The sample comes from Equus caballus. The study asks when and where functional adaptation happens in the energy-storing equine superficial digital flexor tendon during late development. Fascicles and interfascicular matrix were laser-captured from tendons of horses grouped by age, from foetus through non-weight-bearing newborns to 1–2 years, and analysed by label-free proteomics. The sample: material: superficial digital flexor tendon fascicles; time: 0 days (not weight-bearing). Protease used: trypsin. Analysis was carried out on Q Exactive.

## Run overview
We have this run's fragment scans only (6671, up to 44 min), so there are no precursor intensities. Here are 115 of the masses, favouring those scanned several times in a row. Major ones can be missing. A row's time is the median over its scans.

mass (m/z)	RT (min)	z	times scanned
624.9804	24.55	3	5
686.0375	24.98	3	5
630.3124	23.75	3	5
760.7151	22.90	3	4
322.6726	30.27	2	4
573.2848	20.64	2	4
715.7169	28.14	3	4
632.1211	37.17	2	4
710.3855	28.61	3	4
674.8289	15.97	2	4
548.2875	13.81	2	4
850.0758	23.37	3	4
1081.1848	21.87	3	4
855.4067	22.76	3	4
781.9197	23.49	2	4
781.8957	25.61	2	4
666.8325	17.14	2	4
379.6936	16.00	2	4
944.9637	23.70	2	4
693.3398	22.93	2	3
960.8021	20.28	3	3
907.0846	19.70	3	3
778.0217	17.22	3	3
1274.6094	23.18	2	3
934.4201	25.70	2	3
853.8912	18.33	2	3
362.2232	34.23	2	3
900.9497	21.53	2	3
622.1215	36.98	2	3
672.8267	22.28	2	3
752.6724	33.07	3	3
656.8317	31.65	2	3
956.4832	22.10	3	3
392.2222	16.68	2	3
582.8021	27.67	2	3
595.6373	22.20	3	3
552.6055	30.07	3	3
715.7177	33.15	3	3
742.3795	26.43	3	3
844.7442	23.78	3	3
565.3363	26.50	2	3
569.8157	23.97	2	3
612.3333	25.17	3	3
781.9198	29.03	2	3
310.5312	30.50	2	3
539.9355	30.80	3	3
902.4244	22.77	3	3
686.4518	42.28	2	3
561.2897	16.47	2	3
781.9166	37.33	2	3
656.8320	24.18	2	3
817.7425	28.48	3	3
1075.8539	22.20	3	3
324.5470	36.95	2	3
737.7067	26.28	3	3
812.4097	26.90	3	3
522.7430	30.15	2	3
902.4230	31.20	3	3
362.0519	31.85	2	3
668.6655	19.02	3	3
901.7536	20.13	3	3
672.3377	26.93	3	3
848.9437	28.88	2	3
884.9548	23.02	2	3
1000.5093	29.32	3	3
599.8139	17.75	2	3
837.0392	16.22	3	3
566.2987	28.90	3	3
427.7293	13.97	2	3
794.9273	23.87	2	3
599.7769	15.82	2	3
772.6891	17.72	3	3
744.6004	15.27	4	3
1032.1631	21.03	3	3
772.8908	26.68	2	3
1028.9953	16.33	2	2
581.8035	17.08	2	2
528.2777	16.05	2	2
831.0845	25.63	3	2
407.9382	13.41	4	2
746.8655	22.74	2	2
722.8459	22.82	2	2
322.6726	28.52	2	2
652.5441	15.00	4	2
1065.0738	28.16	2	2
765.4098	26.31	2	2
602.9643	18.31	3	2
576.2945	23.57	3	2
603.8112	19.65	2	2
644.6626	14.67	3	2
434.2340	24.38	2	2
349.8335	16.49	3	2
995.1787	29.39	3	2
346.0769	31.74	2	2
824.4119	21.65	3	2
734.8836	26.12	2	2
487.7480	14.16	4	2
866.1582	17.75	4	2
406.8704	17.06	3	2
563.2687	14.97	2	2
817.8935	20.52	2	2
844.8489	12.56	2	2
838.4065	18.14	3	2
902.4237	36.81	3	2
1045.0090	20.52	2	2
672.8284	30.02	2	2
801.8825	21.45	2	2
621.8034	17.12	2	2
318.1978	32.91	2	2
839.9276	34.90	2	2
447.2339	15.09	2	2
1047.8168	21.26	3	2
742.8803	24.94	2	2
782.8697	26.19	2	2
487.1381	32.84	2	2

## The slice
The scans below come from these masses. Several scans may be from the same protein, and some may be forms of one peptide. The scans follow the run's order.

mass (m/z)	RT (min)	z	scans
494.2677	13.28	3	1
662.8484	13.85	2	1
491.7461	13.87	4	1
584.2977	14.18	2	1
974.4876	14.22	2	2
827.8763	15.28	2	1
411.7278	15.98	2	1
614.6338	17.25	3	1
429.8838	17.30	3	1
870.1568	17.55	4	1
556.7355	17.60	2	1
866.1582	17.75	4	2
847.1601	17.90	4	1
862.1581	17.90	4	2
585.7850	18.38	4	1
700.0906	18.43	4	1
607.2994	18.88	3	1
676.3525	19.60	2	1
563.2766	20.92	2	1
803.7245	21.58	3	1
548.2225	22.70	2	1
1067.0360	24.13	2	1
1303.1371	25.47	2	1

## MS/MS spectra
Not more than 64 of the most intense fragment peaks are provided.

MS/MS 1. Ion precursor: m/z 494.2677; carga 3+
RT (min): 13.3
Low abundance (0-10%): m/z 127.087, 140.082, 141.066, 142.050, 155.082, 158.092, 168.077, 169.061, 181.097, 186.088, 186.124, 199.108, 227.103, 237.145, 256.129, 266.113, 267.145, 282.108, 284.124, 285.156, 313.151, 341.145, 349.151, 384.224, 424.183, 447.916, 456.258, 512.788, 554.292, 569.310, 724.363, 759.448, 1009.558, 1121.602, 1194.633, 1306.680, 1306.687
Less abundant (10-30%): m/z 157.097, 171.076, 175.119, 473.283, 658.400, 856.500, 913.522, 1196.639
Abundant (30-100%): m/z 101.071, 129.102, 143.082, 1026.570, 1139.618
Fragment ions:
175.12  y(1) +R
473.28  y(4) +P[Oxidation]GK
237.15  y(4) 2+
658.40  y(6) +GK
759.45  y(7) +T
856.50  y(8) +P
913.52  y(9) +G
1026.57  y(10) +P[Oxidation]
1139.62  y(11) +P[Oxidation]
1196.64  y(12) +G
157.10  b(2) +GV
285.16  b(3) +Q
1306.68  b(14)
158.09  y(1)-NH3
456.26  y(4)-NH3
1121.60  y(11)-H2O
1306.69  y(13)-H2O
267.15  b(3)-H2O
129.10  a(2)
127.09  GP-CO internal
143.08  GP[Oxidation]-CO internal
155.08  GP internal
171.08  GP[Oxidation] internal
181.10  PT-H2O internal
186.09  QG internal
186.12  GK internal
199.11  PT internal
227.10  P[Oxidation]P[Oxidation] internal
256.13  GPT internal
284.12  GP[Oxidation]P[Oxidation] internal
313.15  GPTG internal
341.15  GP[Oxidation]P[Oxidation]G internal
384.22  PTGK internal
554.29  P[Oxidation]GPTGK internal
101.07  Imm-Q
Candidate sequences: {"GVQGP[Oxidation]P[Oxidation]GPTGKP[Oxidation]GKR": "likely, 75%"}
Protein: Collagen type XI alpha 1 chain (COL11A1, A0A5F5PZG0), if the peptide is right

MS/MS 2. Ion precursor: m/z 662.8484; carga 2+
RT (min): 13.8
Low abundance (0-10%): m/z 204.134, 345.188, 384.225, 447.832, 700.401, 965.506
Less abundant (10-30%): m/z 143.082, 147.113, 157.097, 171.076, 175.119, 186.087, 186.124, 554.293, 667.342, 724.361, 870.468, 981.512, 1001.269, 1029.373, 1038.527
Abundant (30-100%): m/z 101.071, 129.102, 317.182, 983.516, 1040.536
Fragment ions:
147.11  y(1) +K
204.13  y(2) +G
317.18  y(3) +P[Oxidation]
700.40  y(7)
870.47  y(9) +P[Oxidation]G
983.52  y(10) +P[Oxidation]
1040.54  y(11) +G
157.10  b(2) +GV
186.12  y(2)-H2O
965.51  y(10)-H2O
129.10  a(2)
143.08  GP[Oxidation]-CO internal
171.08  GP[Oxidation] internal
186.09  QG internal
384.23  PTGK internal
554.29  P[Oxidation]GPTGK internal
101.07  Imm-Q
Candidate sequences: {"GVQGP[Oxidation]P[Oxidation]GPTGKP[Oxidation]GK": "likely, 75%"}
Protein: Collagen type XI alpha 1 chain (COL11A1, A0A5F5PZG0), if the peptide is right

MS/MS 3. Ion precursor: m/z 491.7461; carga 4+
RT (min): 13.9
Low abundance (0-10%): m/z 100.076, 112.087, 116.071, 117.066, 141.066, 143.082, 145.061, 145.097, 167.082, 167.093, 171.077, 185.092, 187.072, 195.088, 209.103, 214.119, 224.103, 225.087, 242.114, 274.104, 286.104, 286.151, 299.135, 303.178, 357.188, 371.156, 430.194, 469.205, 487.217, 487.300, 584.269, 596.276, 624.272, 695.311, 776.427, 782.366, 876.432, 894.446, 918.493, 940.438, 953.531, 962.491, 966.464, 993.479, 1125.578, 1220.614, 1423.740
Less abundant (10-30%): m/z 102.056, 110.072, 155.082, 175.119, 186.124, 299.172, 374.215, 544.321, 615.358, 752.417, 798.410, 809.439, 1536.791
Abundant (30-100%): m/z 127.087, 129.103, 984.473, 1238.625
Fragment ions: none
Candidate sequences: unknown

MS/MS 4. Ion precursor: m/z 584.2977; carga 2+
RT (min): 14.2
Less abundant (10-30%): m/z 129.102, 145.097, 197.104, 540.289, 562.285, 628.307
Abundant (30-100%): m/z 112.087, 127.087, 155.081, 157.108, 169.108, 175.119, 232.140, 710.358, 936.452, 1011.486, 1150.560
Fragment ions:
175.12  y(1) +R
232.14  y(2) +G
628.31  y(6)
1011.49  y(11)
540.29  b(6)
710.36  b(8) +P[Oxidation]G
936.45  b(10) +PE
157.11  y(1)-H2O
197.10  b(2)-NH3
127.09  GP-CO internal
155.08  GP internal
112.09  Imm-R-NH3
Candidate sequences: {"RGPAGTP[Oxidation]GPEGR": "possible, 40%"}
Protein: Collagen alpha-2(XI) chain (COL11A2, A0A9L0SVZ6), if the peptide is right

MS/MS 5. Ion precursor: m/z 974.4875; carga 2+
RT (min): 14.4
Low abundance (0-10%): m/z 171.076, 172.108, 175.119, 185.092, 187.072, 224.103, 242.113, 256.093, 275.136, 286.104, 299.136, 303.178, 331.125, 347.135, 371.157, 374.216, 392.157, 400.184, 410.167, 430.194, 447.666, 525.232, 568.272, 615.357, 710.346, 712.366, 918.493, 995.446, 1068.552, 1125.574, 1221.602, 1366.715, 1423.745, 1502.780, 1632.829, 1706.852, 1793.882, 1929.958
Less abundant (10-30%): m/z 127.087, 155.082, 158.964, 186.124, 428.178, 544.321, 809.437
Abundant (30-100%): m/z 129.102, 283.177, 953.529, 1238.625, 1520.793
Fragment ions: none
Candidate sequences: no peptide assigned

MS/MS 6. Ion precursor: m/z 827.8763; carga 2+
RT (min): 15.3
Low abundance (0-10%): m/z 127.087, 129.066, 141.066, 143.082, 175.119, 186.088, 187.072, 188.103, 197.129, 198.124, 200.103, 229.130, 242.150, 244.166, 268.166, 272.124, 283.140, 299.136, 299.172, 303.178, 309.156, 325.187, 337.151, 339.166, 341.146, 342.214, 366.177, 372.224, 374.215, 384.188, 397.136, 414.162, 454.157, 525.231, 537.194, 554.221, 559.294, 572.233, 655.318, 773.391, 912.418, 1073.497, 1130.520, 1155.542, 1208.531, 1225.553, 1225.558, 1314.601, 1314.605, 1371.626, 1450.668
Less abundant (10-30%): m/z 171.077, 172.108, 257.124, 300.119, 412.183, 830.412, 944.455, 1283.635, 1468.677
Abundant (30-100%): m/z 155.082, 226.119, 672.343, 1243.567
Fragment ions:
175.12  y(1) +R
303.18  y(3) +GA
374.22  y(4) +A
559.29  y(6) +GQ
672.34  y(7) +P[Oxidation]
773.39  y(8) +T
830.41  y(9) +G
944.46  y(10) +N
1073.50  y(11) +E
1130.52  y(12) +G
1243.57  y(13) +P[Oxidation]
1314.61  y(14) +A
1371.63  y(15) +G
1468.68  y(16) +P
187.07  b(2) +GE
341.15  b(4) +PG
412.18  b(5) +A
525.23  b(6) +P[Oxidation]
229.13  y(2)-NH3
655.32  y(7)-NH3
1225.56  y(13)-H2O
1450.67  y(16)-H2O
384.19  a(5)
127.09  PG-CO internal
129.07  GA internal
143.08  P[Oxidation]G-CO internal
155.08  PG internal
171.08  P[Oxidation]G internal
172.11  QA-CO internal
186.09  GQ internal
200.10  QA internal
226.12  PGA internal
257.12  GQA internal
272.12  GTP[Oxidation] internal
299.14  P[Oxidation]GQ internal
300.12  P[Oxidation]GE internal
339.17  PGAP[Oxidation] internal
414.16  P[Oxidation]GEN internal
572.23  P[Oxidation]GENGT internal
Candidate sequences: {"GEPGAP[Oxidation]GENGTP[Oxidation]GQAGAR": "probable, 90%"}
Protein: Collagen type I alpha 2 chain (COL1A2, F6RTI8)

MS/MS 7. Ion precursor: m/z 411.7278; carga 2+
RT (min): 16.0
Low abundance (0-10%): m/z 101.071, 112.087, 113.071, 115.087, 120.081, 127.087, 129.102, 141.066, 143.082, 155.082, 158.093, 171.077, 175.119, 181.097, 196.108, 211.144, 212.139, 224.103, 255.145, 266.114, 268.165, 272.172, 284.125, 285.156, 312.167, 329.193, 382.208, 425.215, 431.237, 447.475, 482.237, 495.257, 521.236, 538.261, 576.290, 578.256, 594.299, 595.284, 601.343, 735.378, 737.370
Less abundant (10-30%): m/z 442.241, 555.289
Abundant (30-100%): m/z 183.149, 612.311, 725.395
Fragment ions:
175.12  y(1) +R
272.17  y(2) +P
329.19  y(3) +G
555.29  y(5) +PE
612.31  y(6) +G
725.40  y(7) +I
211.14  b(2) +PI
268.17  b(3) +G
158.09  y(1)-NH3
255.15  y(2)-NH3
312.17  y(3)-NH3
538.26  y(5)-NH3
594.30  y(6)-H2O
595.28  y(6)-NH3
183.15  a(2)
127.09  GP-CO internal
155.08  GP internal
266.11  GPE-H2O internal
284.13  GPE internal
112.09  Imm-R-NH3
Candidate sequences: {"PIGPEGPR": "confident, 99%"}
Protein: Collagen alpha-1(XXI) chain (COL21A1, F6S2J9)

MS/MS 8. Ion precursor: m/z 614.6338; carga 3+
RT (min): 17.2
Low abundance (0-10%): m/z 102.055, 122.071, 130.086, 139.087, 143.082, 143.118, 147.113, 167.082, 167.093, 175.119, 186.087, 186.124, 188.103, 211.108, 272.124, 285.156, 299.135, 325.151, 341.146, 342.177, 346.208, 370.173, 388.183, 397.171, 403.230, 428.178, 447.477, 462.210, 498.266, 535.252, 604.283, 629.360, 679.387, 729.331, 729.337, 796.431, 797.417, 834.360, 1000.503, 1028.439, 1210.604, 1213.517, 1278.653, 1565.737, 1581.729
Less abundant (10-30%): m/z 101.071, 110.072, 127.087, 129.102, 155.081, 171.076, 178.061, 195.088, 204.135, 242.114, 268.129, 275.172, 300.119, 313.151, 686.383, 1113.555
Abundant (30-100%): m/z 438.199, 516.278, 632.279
Fragment ions:
147.11  y(1) +K
204.14  y(2) +G
275.17  y(3) +A
346.21  y(4) +A
403.23  y(5) +G
516.28  y(6) +P[Oxidation]
629.36  y(7) +L
686.38  y(8) +G
1000.50  y(11) +GEQ
1113.56  y(12) +P[Oxidation]
1210.60  y(13) +P
195.09  b(2) +GH
462.21  b(5) +P[Oxidation]GP
632.28  b(7) +P[Oxidation]G
729.33  b(8) +P
1028.44  b(11) +P[Oxidation]GE
1213.52  b(13) +QG
129.10  y(1)-H2O
130.09  y(1)-NH3
186.12  y(2)-H2O
797.42  y(9)-NH3
167.09  a(2)
604.28  a(7)
127.09  GP-CO internal
143.08  AA internal
155.08  GP internal
171.08  P[Oxidation]G internal
186.09  QG internal
211.11  PP[Oxidation] internal
242.11  P[Oxidation]GA internal
268.13  P[Oxidation]GP internal
300.12  P[Oxidation]GE internal
313.15  P[Oxidation]GAA internal
325.15  GPP[Oxidation]G internal
370.17  P[Oxidation]GAAG internal
397.17  PP[Oxidation]GE internal
428.18  P[Oxidation]GEQ internal
438.20  P[Oxidation]GPP[Oxidation]G internal
535.25  P[Oxidation]GPP[Oxidation]GP internal
101.07  Imm-Q
102.06  Imm-E
110.07  Imm-H
Candidate sequences: {"GHP[Oxidation]GPP[Oxidation]GPP[Oxidation]GEQGLP[Oxidation]GAAGK": "likely, 70%"}
Protein: Collagen type XI alpha 1 chain (COL11A1, A0A5F5PZG0), if the peptide is right

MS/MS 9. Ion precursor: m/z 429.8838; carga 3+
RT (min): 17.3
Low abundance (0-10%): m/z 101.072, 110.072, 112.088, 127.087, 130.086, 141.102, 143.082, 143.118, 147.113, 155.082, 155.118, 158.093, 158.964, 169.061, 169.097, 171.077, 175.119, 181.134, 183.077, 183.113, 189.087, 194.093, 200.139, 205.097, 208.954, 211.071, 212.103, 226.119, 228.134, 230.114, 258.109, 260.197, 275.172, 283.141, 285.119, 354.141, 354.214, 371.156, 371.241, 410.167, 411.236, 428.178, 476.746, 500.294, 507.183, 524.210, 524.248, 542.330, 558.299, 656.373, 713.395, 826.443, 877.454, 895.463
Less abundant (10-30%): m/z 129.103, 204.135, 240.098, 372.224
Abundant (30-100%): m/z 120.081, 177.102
Fragment ions:
147.11  y(1) +K
204.14  y(2) +G
275.17  y(3) +A
372.22  y(4) +P
542.33  y(6) +IG
656.37  y(7) +N
713.40  y(8) +G
826.44  y(9) +P[Oxidation]
205.10  b(2) +GF
129.10  y(1)-H2O
130.09  y(1)-NH3
354.21  y(4)-H2O
895.46  y(10)-H2O
476.75  y(11)-H2O 2+
177.10  a(2)
127.09  GP-CO internal
141.10  PA-CO internal
143.08  P[Oxidation]G-CO internal
155.08  GP internal
169.10  PA internal
171.08  P[Oxidation]G internal
200.14  NI-CO internal
226.12  GPA internal
228.13  NI internal
240.10  P[Oxidation]GS-H2O internal
258.11  P[Oxidation]GS internal
283.14  GPAG internal
285.12  P[Oxidation]GN internal
371.16  P[Oxidation]GSP[Oxidation] internal
428.18  P[Oxidation]GSP[Oxidation]G internal
120.08  Imm-F
Candidate sequences: {"GFP[Oxidation]GSP[Oxidation]GNIGPAGK": "likely, 70%"}
Protein: Collagen type I alpha 2 chain (COL1A2, F6RTI8), if the peptide is right

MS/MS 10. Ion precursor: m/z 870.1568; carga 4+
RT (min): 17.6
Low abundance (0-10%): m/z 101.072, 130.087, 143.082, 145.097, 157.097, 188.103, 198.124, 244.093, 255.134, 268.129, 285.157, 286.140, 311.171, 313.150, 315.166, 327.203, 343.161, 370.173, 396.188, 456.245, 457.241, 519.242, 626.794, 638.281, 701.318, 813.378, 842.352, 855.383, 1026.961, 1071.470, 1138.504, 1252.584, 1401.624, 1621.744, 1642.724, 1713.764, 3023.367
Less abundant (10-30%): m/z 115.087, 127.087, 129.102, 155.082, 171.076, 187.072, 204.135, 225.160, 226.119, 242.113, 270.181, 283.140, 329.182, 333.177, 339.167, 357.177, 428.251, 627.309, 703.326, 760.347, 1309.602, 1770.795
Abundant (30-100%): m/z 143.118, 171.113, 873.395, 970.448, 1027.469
Fragment ions: none
Candidate sequences: no reliable match

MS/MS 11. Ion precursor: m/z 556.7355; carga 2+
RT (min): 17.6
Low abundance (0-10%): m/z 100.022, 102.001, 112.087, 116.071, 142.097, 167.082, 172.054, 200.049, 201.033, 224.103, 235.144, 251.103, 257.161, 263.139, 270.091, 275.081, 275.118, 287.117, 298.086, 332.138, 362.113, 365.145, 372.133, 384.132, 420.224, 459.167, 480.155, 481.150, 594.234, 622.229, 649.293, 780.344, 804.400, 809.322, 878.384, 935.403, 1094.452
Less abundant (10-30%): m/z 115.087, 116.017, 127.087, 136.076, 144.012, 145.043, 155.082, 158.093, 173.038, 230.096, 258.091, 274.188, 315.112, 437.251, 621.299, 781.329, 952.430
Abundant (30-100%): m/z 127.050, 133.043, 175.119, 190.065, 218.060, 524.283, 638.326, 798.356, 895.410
Fragment ions:
175.12  y(1) +R
274.19  y(2) +V
437.25  y(3) +Y
524.28  y(4) +S
638.33  y(5) +N
798.36  y(6) +C[Carbamidomethyl]
895.41  y(7) +P
952.43  y(8) +G
218.06  b(2) +C[Carbamidomethyl]G
315.11  b(3) +P
158.09  y(1)-NH3
257.16  y(2)-NH3
420.22  y(3)-NH3
621.30  y(5)-NH3
780.34  y(6)-H2O
781.33  y(6)-NH3
878.38  y(7)-NH3
935.40  y(8)-NH3
200.05  b(2)-H2O
133.04  a(1)
190.07  a(2)
287.12  a(3)
127.09  GP-CO internal
155.08  GP internal
230.10  PC[Carbamidomethyl]-CO internal
235.14  YV-CO internal
251.10  SY internal
258.09  PC[Carbamidomethyl] internal
263.14  YV internal
275.08  C[Carbamidomethyl]N internal
362.11  C[Carbamidomethyl]NS internal
365.15  NSY internal
372.13  PC[Carbamidomethyl]N internal
459.17  PC[Carbamidomethyl]NS internal
622.23  PC[Carbamidomethyl]NSY internal
112.09  Imm-R-NH3
136.08  Imm-Y
Candidate sequences: {"C[Carbamidomethyl]GPC[Carbamidomethyl]NSYVR": "confident, 99%"}

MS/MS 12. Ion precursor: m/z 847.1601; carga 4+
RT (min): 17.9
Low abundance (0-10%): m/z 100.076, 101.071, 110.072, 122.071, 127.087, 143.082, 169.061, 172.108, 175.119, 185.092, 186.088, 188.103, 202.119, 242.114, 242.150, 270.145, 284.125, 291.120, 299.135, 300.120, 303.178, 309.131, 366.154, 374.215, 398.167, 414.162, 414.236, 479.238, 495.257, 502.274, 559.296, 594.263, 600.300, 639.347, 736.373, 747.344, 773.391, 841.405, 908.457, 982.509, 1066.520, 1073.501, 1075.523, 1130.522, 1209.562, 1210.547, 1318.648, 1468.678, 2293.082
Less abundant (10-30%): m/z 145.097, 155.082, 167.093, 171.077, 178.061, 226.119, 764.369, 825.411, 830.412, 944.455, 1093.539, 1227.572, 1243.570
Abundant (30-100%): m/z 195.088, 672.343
Fragment ions: none
Candidate sequences: no confident match

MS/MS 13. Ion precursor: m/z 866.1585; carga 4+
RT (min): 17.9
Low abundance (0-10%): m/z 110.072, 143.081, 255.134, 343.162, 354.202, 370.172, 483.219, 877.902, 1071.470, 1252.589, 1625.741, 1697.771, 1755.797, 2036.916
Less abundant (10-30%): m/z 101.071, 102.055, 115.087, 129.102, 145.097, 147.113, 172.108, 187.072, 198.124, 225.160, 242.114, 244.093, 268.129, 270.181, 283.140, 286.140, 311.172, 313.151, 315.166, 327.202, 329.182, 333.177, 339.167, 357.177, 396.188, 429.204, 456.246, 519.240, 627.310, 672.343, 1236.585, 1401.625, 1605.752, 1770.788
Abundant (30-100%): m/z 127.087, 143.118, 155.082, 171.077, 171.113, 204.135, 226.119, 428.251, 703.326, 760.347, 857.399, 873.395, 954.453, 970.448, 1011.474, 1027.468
Fragment ions: none
Candidate sequences: no peptide assigned

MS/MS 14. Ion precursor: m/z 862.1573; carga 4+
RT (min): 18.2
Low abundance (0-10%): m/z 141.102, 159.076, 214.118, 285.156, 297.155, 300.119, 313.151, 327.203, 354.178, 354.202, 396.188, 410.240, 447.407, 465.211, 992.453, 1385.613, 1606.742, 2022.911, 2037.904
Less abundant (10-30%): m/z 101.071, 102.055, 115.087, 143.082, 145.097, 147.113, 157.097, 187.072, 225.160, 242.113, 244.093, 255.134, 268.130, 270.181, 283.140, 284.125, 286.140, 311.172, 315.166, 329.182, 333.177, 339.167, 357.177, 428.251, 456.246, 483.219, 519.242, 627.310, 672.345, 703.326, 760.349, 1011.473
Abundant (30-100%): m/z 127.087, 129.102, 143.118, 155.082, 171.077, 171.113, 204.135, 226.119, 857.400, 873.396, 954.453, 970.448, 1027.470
Fragment ions:
147.11  y(1) +K
204.14  y(2) +G
333.18  y(3) +E
519.24  y(5) +GE
703.33  y(7) +PS
760.35  y(8) +G
873.40  y(9) +P[Oxidation]
970.45  y(10) +P
1027.47  y(11) +G
171.11  b(2) +GL
270.18  b(3) +V
327.20  b(4) +G
456.25  b(5) +E
129.10  y(1)-H2O
315.17  y(3)-H2O
143.12  a(2)
428.25  a(5)
226.12  GPA internal
242.11  P[Oxidation]GA internal
268.13  P[Oxidation]GP internal
283.14  GPQ internal
286.14  VGE internal
297.16  AAGP internal
300.12  GEP[Oxidation] internal
313.15  PAGS internal
339.17  P[Oxidation]GPA internal
354.18  AGPQ internal
396.19  QGPP[Oxidation] internal
483.22  P[Oxidation]GPAGS internal
101.07  Imm-Q
102.06  Imm-E
Candidate sequences: {"GLVGEP[Oxidation]GPAGSKGESGNKGEP[Oxidation]GAAGPQGPP[Oxidation]GPSGEEGK": "unlikely, 25%"}
Protein: Collagen type I alpha 2 chain (COL1A2, F6RTI8), if the peptide is right

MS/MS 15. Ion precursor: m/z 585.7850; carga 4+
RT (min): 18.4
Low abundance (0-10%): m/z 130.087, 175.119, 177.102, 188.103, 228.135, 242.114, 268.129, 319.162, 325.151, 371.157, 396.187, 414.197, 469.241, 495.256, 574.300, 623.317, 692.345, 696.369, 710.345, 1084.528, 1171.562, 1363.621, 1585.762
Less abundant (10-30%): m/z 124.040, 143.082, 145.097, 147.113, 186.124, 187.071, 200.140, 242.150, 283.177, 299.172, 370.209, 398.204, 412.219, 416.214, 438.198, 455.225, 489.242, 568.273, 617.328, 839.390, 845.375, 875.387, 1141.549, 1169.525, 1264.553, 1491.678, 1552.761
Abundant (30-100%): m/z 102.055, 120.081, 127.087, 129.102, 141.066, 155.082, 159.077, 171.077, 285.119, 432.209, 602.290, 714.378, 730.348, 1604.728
Fragment ions:
147.11  y(1) +K
319.16  y(3) +GD
432.21  y(4) +P[Oxidation]
617.33  y(6) +GK
714.38  y(7) +P
1084.53  y(11)
1141.55  y(12) +G
1552.76  y(16)
187.07  b(2) +GE
129.10  y(1)-H2O
130.09  y(1)-NH3
414.20  y(4)-H2O
696.37  y(7)-H2O
159.08  a(2)
242.11  GPS internal
283.18  KGP internal
285.12  P[Oxidation]GN internal
299.17  GP[Oxidation]K internal
370.21  KGPS internal
371.16  PSGE internal
398.20  P[Oxidation]GNI internal
412.22  P[Oxidation]GP[Oxidation]K internal
455.23  P[Oxidation]GNIG internal
469.24  P[Oxidation]GP[Oxidation]KG internal
568.27  PGKP[Oxidation]GD internal
602.29  P[Oxidation]GNIGF internal
102.06  Imm-E
120.08  Imm-F
Candidate sequences: {"GEP[Oxidation]GNIGFP[Oxidation]GP[Oxidation]KGPSGEPGKP[Oxidation]GDK": "unlikely, 25%", "GEP[Oxidation]GNIGFP[Oxidation]GP[Oxidation]KGPSGEP[Oxidation]GKPGDK": "unlikely, 5%"}
The doubt is over which residue is modified.
Protein: Collagen type I alpha 2 chain (COL1A2, F6RTI8), if the peptide is right

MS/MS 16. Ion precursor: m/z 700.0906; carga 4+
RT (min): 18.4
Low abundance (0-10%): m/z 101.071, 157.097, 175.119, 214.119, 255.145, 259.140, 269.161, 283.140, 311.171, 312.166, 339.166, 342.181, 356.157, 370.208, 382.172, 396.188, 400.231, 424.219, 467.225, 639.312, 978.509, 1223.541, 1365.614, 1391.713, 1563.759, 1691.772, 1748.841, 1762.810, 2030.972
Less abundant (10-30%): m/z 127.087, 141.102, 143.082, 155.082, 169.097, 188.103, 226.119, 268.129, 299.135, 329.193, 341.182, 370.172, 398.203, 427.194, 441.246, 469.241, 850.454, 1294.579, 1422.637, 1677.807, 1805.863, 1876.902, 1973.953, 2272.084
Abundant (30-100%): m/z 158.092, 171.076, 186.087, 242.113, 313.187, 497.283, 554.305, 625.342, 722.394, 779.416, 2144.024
Fragment ions: none
Candidate sequences: unidentified

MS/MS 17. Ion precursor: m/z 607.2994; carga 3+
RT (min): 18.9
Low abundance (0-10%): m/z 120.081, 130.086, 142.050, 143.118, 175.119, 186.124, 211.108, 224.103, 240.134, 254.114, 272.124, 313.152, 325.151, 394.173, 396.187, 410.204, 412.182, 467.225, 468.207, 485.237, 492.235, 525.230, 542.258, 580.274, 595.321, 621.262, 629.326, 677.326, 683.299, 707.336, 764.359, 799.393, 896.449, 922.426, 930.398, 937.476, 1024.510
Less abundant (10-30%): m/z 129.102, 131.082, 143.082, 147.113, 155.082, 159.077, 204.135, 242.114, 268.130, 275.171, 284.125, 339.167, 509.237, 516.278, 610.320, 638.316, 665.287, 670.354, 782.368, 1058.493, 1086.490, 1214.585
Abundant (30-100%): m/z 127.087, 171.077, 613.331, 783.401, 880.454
Fragment ions:
147.11  y(1) +K
204.14  y(2) +G
275.17  y(3) +A
516.28  y(6) +P[Oxidation]GA
613.33  y(7) +P
670.35  y(8) +G
783.40  y(9) +P[Oxidation]
880.45  y(10) +P
937.48  y(11) +G
1024.51  y(12) +S
159.08  b(2) +TG
272.12  b(3) +P[Oxidation]
683.30  b(8)
129.10  y(1)-H2O
130.09  y(1)-NH3
186.12  y(2)-H2O
254.11  b(3)-H2O
665.29  b(8)-H2O
922.43  b(11)-H2O
131.08  a(2)
127.09  GP-CO internal
143.08  AA internal
155.08  GP internal
171.08  GP[Oxidation] internal
211.11  PP[Oxidation] internal
224.10  GPS-H2O internal
242.11  GPS internal
268.13  P[Oxidation]GP internal
284.13  GP[Oxidation]P[Oxidation] internal
313.15  P[Oxidation]GAA internal
325.15  GPP[Oxidation]G internal
339.17  PP[Oxidation]GA internal
410.20  PP[Oxidation]GAA internal
412.18  P[Oxidation]GPSG internal
467.23  PP[Oxidation]GAAG internal
468.21  P[Oxidation]P[Oxidation]GPS internal
509.24  P[Oxidation]GPP[Oxidation]GA internal
525.23  P[Oxidation]P[Oxidation]GPSG internal
Candidate sequences: {"TGP[Oxidation]P[Oxidation]GPSGISGPP[Oxidation]GPP[Oxidation]GAAGK": "likely, 65%"}
Protein: Collagen type I alpha 2 chain (COL1A2, F6RTI8), if the peptide is right

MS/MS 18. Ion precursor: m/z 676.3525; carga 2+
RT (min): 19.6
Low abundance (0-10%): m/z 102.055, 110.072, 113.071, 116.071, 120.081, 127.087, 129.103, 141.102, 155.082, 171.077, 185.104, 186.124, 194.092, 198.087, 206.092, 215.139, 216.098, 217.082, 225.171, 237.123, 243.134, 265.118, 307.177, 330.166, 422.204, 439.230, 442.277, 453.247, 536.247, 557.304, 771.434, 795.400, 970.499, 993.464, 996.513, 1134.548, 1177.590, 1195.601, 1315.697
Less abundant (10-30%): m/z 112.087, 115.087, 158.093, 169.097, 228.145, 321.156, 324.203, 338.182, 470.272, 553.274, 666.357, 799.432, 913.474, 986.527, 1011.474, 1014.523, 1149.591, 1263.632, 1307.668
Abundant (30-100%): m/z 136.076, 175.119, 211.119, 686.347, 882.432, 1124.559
Fragment ions:
175.12  y(1) +R
338.18  y(2) +Y
439.23  y(3) +T
553.27  y(4) +N
666.36  y(5) +I
795.40  y(6) +E
882.43  y(7) +S
1011.47  y(8) +E
1124.56  y(9) +L
228.15  b(2) +AR
470.27  b(4) +LE
557.30  b(5) +S
686.35  b(6) +E
799.43  b(7) +I
913.47  b(8) +N
1014.52  b(9) +T
1177.59  b(10) +Y
158.09  y(1)-NH3
321.16  y(2)-NH3
422.20  y(3)-NH3
536.25  y(4)-NH3
993.46  y(8)-H2O
1263.63  y(10)-NH3
211.12  b(2)-NH3
324.20  b(3)-NH3
453.25  b(4)-NH3
996.51  b(9)-H2O
442.28  a(4)
771.43  a(7)
986.53  a(9)
1149.59  a(10)
198.09  NT-H2O internal
215.14  LE-CO internal
216.10  NT internal
217.08  ES internal
237.12  TY-CO internal
243.13  LE internal
265.12  TY internal
330.17  LES internal
102.06  Imm-E
112.09  Imm-R-NH3
136.08  Imm-Y
Candidate sequences: {"ARLESEINTYR": "confident, 99%"}
Protein: Keratin 33B (KRT33B, F6VDK7) (or a close relative)

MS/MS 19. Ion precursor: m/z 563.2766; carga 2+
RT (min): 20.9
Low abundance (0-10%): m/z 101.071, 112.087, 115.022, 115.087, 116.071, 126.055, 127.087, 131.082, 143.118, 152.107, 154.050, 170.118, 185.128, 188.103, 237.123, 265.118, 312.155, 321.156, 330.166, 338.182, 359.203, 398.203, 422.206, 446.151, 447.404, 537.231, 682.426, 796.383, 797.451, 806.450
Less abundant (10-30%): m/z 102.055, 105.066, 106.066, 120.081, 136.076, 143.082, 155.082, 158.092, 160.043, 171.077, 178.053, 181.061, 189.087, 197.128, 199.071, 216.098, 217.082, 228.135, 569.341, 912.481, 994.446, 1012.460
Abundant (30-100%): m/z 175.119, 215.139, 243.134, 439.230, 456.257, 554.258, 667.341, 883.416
Compared with scan 18, the neutral mass is about 226.15 Da lighter. Recurring here: that scan's y(1), y(2) and y(3).
Fragment ions:
175.12  y(1) +R
338.18  y(2) +Y
439.23  y(3) +T
554.26  y(4) +N[Deamidated]
667.34  y(5) +I
796.38  y(6) +E
883.42  y(7) +S
1012.46  y(8) +E
243.13  b(2) +LE
330.17  b(3) +S
158.09  y(1)-NH3
321.16  y(2)-NH3
422.21  y(3)-NH3
537.23  y(4)-NH3
994.45  y(8)-H2O
312.16  b(3)-H2O
215.14  a(2)
189.09  ES-CO internal
199.07  ES-H2O internal
217.08  ES internal
237.12  TY-CO internal
265.12  TY internal
102.06  Imm-E
112.09  Imm-R-NH3
136.08  Imm-Y
Candidate sequences: {"LESEIN[Deamidated]TYR": "confident, 99%"}
Protein: Keratin 33B (KRT33B, F6VDK7) (or a close relative)

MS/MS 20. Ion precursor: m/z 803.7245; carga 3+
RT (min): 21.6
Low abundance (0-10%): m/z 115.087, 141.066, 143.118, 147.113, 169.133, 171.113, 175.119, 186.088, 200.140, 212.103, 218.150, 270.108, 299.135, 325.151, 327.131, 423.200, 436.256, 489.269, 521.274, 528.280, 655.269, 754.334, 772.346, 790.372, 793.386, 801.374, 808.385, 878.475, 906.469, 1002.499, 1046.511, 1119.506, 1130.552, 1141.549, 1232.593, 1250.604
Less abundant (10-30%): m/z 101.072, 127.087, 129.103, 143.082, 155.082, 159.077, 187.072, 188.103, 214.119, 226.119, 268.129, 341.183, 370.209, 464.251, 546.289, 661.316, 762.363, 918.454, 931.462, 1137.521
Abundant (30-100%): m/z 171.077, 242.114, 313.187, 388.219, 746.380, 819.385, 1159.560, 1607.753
Fragment ions:
147.11  y(1) +K
218.15  y(2) +A
388.22  y(4) +P[Oxidation]G
489.27  y(5) +T
546.29  y(6) +G
661.32  y(7) +D
762.36  y(8) +T
819.39  y(9) +G
918.45  y(10) +V
1046.51  y(12) +GA
1159.56  y(13) +P[Oxidation]
187.07  b(2) +GE
808.39  b(9)
1137.52  b(13)
1250.60  b(14) +L
129.10  y(1)-H2O
200.14  y(2)-H2O
370.21  y(4)-H2O
528.28  y(6)-H2O
801.37  y(9)-H2O
1141.55  y(13)-H2O
270.11  b(3)-H2O
327.13  b(4)-H2O
790.37  b(9)-H2O
1119.51  b(13)-H2O
1232.59  b(14)-H2O
159.08  a(2)
127.09  GP-CO internal
143.08  P[Oxidation]G-CO internal
143.12  GL-CO internal
155.08  GP internal
171.08  P[Oxidation]G internal
171.11  GL internal
186.09  QG internal
242.11  P[Oxidation]GA internal
268.13  GPP[Oxidation] internal
325.15  GPP[Oxidation]G internal
341.18  PVGS internal
464.25  PP[Oxidation]GPV internal
521.27  PP[Oxidation]GPVG internal
101.07  Imm-Q
Candidate sequences: {"GETGPP[Oxidation]GPVGSQGLP[Oxidation]GAVGTDGTP[Oxidation]GAK": "likely, 65%"}
Protein: Collagen type V alpha 2 chain (COL5A2, A0A9L0RVK7), if the peptide is right

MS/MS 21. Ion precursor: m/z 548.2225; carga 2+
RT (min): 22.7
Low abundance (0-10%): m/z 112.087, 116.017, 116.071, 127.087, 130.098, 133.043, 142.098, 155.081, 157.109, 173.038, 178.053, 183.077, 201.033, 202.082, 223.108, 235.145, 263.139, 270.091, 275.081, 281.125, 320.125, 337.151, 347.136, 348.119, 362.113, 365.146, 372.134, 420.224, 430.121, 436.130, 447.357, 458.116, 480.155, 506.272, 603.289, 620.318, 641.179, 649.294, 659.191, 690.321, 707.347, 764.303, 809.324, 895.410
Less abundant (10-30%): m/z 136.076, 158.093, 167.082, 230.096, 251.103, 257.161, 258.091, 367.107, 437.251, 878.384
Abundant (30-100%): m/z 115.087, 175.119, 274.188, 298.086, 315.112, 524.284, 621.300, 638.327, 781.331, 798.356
Against scan 11, this peptide measures about 17.03 Da lighter. The peaks in common include scan 11's y(1), y(2), y(3), y(4), y(5), y(6) and y(7). Shifted by that mass: that scan's b(2) to 201.03, b(3) to 298.09.
Fragment ions:
175.12  y(1) +R
274.19  y(2) +V
437.25  y(3) +Y
524.28  y(4) +S
638.33  y(5) +N
798.36  y(6) +C[Carbamidomethyl]
895.41  y(7) +P
201.03  b(2) +C[Pyro-carbamidomethyl]G
298.09  b(3) +P
458.12  b(4) +C[Carbamidomethyl]
659.19  b(6) +NS
157.11  y(1)-H2O
158.09  y(1)-NH3
257.16  y(2)-NH3
420.22  y(3)-NH3
506.27  y(4)-H2O
620.32  y(5)-H2O
621.30  y(5)-NH3
781.33  y(6)-NH3
878.38  y(7)-NH3
641.18  b(6)-H2O
116.02  a(1)
173.04  a(2)
270.09  a(3)
430.12  a(4)
127.09  GP-CO internal
155.08  GP internal
202.08  NS internal
223.11  SY-CO internal
230.10  PC[Carbamidomethyl]-CO internal
235.15  YV-CO internal
251.10  SY internal
258.09  PC[Carbamidomethyl] internal
263.14  YV internal
275.08  C[Carbamidomethyl]N internal
315.11  GPC[Carbamidomethyl] internal
347.14  NSY-H2O internal
362.11  C[Carbamidomethyl]NS internal
365.15  NSY internal
372.13  PC[Carbamidomethyl]N internal
112.09  Imm-R-NH3
133.04  Imm-C(cam)
136.08  Imm-Y
Candidate sequences: {"C[Pyro-carbamidomethyl]GPC[Carbamidomethyl]NSYVR": "likely, 75%"}

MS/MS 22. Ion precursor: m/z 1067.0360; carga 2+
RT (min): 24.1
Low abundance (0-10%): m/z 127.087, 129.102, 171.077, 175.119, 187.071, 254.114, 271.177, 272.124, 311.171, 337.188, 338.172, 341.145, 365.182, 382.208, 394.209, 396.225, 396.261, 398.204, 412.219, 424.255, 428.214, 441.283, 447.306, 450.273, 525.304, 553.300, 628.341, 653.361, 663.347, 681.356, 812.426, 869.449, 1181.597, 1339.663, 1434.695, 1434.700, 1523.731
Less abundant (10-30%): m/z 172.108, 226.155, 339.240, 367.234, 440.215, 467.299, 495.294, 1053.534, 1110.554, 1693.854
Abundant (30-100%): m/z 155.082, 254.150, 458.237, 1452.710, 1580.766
Fragment ions:
175.12  y(1) +R
458.24  y(4) +PGE
628.34  y(6) +GL
812.43  y(8) +PS
869.45  y(9) +G
1053.53  y(11) +PS
1110.55  y(12) +G
1181.60  y(13) +A
1339.66  y(15) +GT
1452.71  y(16) +P[Oxidation]
1580.77  y(18) +GA
1693.85  y(19) +L
187.07  b(2) +GE
341.15  b(4) +PG
440.22  b(5) +V
553.30  b(6) +L
681.36  b(8) +GA
1434.70  y(16)-H2O
663.35  b(8)-H2O
412.22  a(5)
525.30  a(6)
653.36  a(8)
127.09  PG-CO internal
155.08  PG internal
171.08  P[Oxidation]G internal
254.11  P[Oxidation]GT-H2O internal
254.15  PGV internal
272.12  P[Oxidation]GT internal
367.23  PGVL internal
424.26  PGVLG internal
495.29  PGVLGA internal
Candidate sequences: {"GEPGVLGAP[Oxidation]GTAGPSGPSGLPGER": "probable, 90%"}
Protein: Collagen type I alpha 2 chain (COL1A2, F6RTI8)

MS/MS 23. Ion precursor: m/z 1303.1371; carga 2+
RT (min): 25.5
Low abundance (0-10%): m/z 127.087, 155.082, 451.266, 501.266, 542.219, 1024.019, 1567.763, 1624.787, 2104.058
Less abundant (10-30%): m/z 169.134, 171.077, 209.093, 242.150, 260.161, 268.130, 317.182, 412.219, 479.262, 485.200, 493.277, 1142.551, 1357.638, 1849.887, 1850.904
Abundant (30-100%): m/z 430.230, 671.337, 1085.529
Fragment ions:
260.16  y(2) +P[Oxidation]K
317.18  y(3) +G
430.23  y(4) +P[Oxidation]
501.27  y(5) +A
671.34  y(7) +P[Oxidation]G
1085.53  y(11)
1142.55  y(12) +G
1357.64  y(15) +GSA
1567.76  y(17) +PI
1624.79  y(18) +G
242.15  y(2)-H2O
412.22  y(4)-H2O
485.20  b(6)-H2O
542.22  b(7)-H2O
127.09  GP-CO internal
155.08  GP internal
171.08  P[Oxidation]G internal
268.13  GPP[Oxidation] internal
479.26  PVGPAG internal
493.28  PAGPIG internal
Candidate sequences: {"GSDGSVGPVGPAGPIGSAGPP[Oxidation]GFP[Oxidation]GAP[Oxidation]GP[Oxidation]K": "unlikely, 35%"}
Protein: Collagen type I alpha 2 chain (COL1A2, F6RTI8), if the peptide is right

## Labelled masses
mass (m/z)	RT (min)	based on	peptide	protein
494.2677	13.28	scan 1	GVQGP[Oxidation]P[Oxidation]GPTGKP[Oxidation]GKR (uncertain)	COL11A1, if the peptide is right
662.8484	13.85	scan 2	GVQGP[Oxidation]P[Oxidation]GPTGKP[Oxidation]GK (uncertain)	COL11A1, if the peptide is right
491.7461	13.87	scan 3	unassigned	-
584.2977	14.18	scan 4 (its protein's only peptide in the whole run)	RGPAGTP[Oxidation]GPEGR (only a guess)	COL11A2, if the peptide is right (rests on one peptide)
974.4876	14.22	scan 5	unassigned	-
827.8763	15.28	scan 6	GEPGAP[Oxidation]GENGTP[Oxidation]GQAGAR	COL1A2
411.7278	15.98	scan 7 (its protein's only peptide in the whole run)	PIGPEGPR	COL21A1 (rests on one peptide)
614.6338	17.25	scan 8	GHP[Oxidation]GPP[Oxidation]GPP[Oxidation]GEQGLP[Oxidation]GAAGK (uncertain)	COL11A1, if the peptide is right
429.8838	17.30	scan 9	GFP[Oxidation]GSP[Oxidation]GNIGPAGK (uncertain)	COL1A2, if the peptide is right
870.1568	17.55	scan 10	unassigned	-
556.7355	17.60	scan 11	C[Carbamidomethyl]GPC[Carbamidomethyl]NSYVR	-
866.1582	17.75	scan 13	unassigned	-
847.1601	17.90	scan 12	unassigned	-
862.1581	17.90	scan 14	GLVGEP[Oxidation]GPAGSKGESGNKGEP[Oxidation]GAAGPQGPP[Oxidation]GPSGEEGK (only a guess)	COL1A2, if the peptide is right
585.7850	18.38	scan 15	GEP[Oxidation]GNIGFP[Oxidation]GP[Oxidation]KGPSGEPGKP[Oxidation]GDK (only a guess)	COL1A2, if the peptide is right
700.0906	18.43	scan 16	unassigned	-
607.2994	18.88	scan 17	TGP[Oxidation]P[Oxidation]GPSGISGPP[Oxidation]GPP[Oxidation]GAAGK (uncertain)	COL1A2, if the peptide is right
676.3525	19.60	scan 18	ARLESEINTYR	KRT33B (or a close relative)
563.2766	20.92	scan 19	LESEIN[Deamidated]TYR	KRT33B (or a close relative)
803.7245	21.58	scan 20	GETGPP[Oxidation]GPVGSQGLP[Oxidation]GAVGTDGTP[Oxidation]GAK (uncertain)	COL5A2, if the peptide is right
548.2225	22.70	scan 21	C[Pyro-carbamidomethyl]GPC[Carbamidomethyl]NSYVR (uncertain)	-
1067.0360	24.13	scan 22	GEPGVLGAP[Oxidation]GTAGPSGPSGLPGER	COL1A2
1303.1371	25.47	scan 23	GSDGSVGPVGPAGPIGSAGPP[Oxidation]GFP[Oxidation]GAP[Oxidation]GP[Oxidation]K (only a guess)	COL1A2, if the peptide is right

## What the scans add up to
- Scans 6 and 22: 2 peptides of Collagen type I alpha 2 chain (COL1A2, F6RTI8). These scans cover residues 197-214 and 620-643 of its 1364 residues. Scans 9, 14, 15, 17 and 23 may belong here too.
- Scans 18 and 19: 2 peptides of Keratin 33B (KRT33B, F6VDK7). These scans cover residues 347-357 of its 404 residues.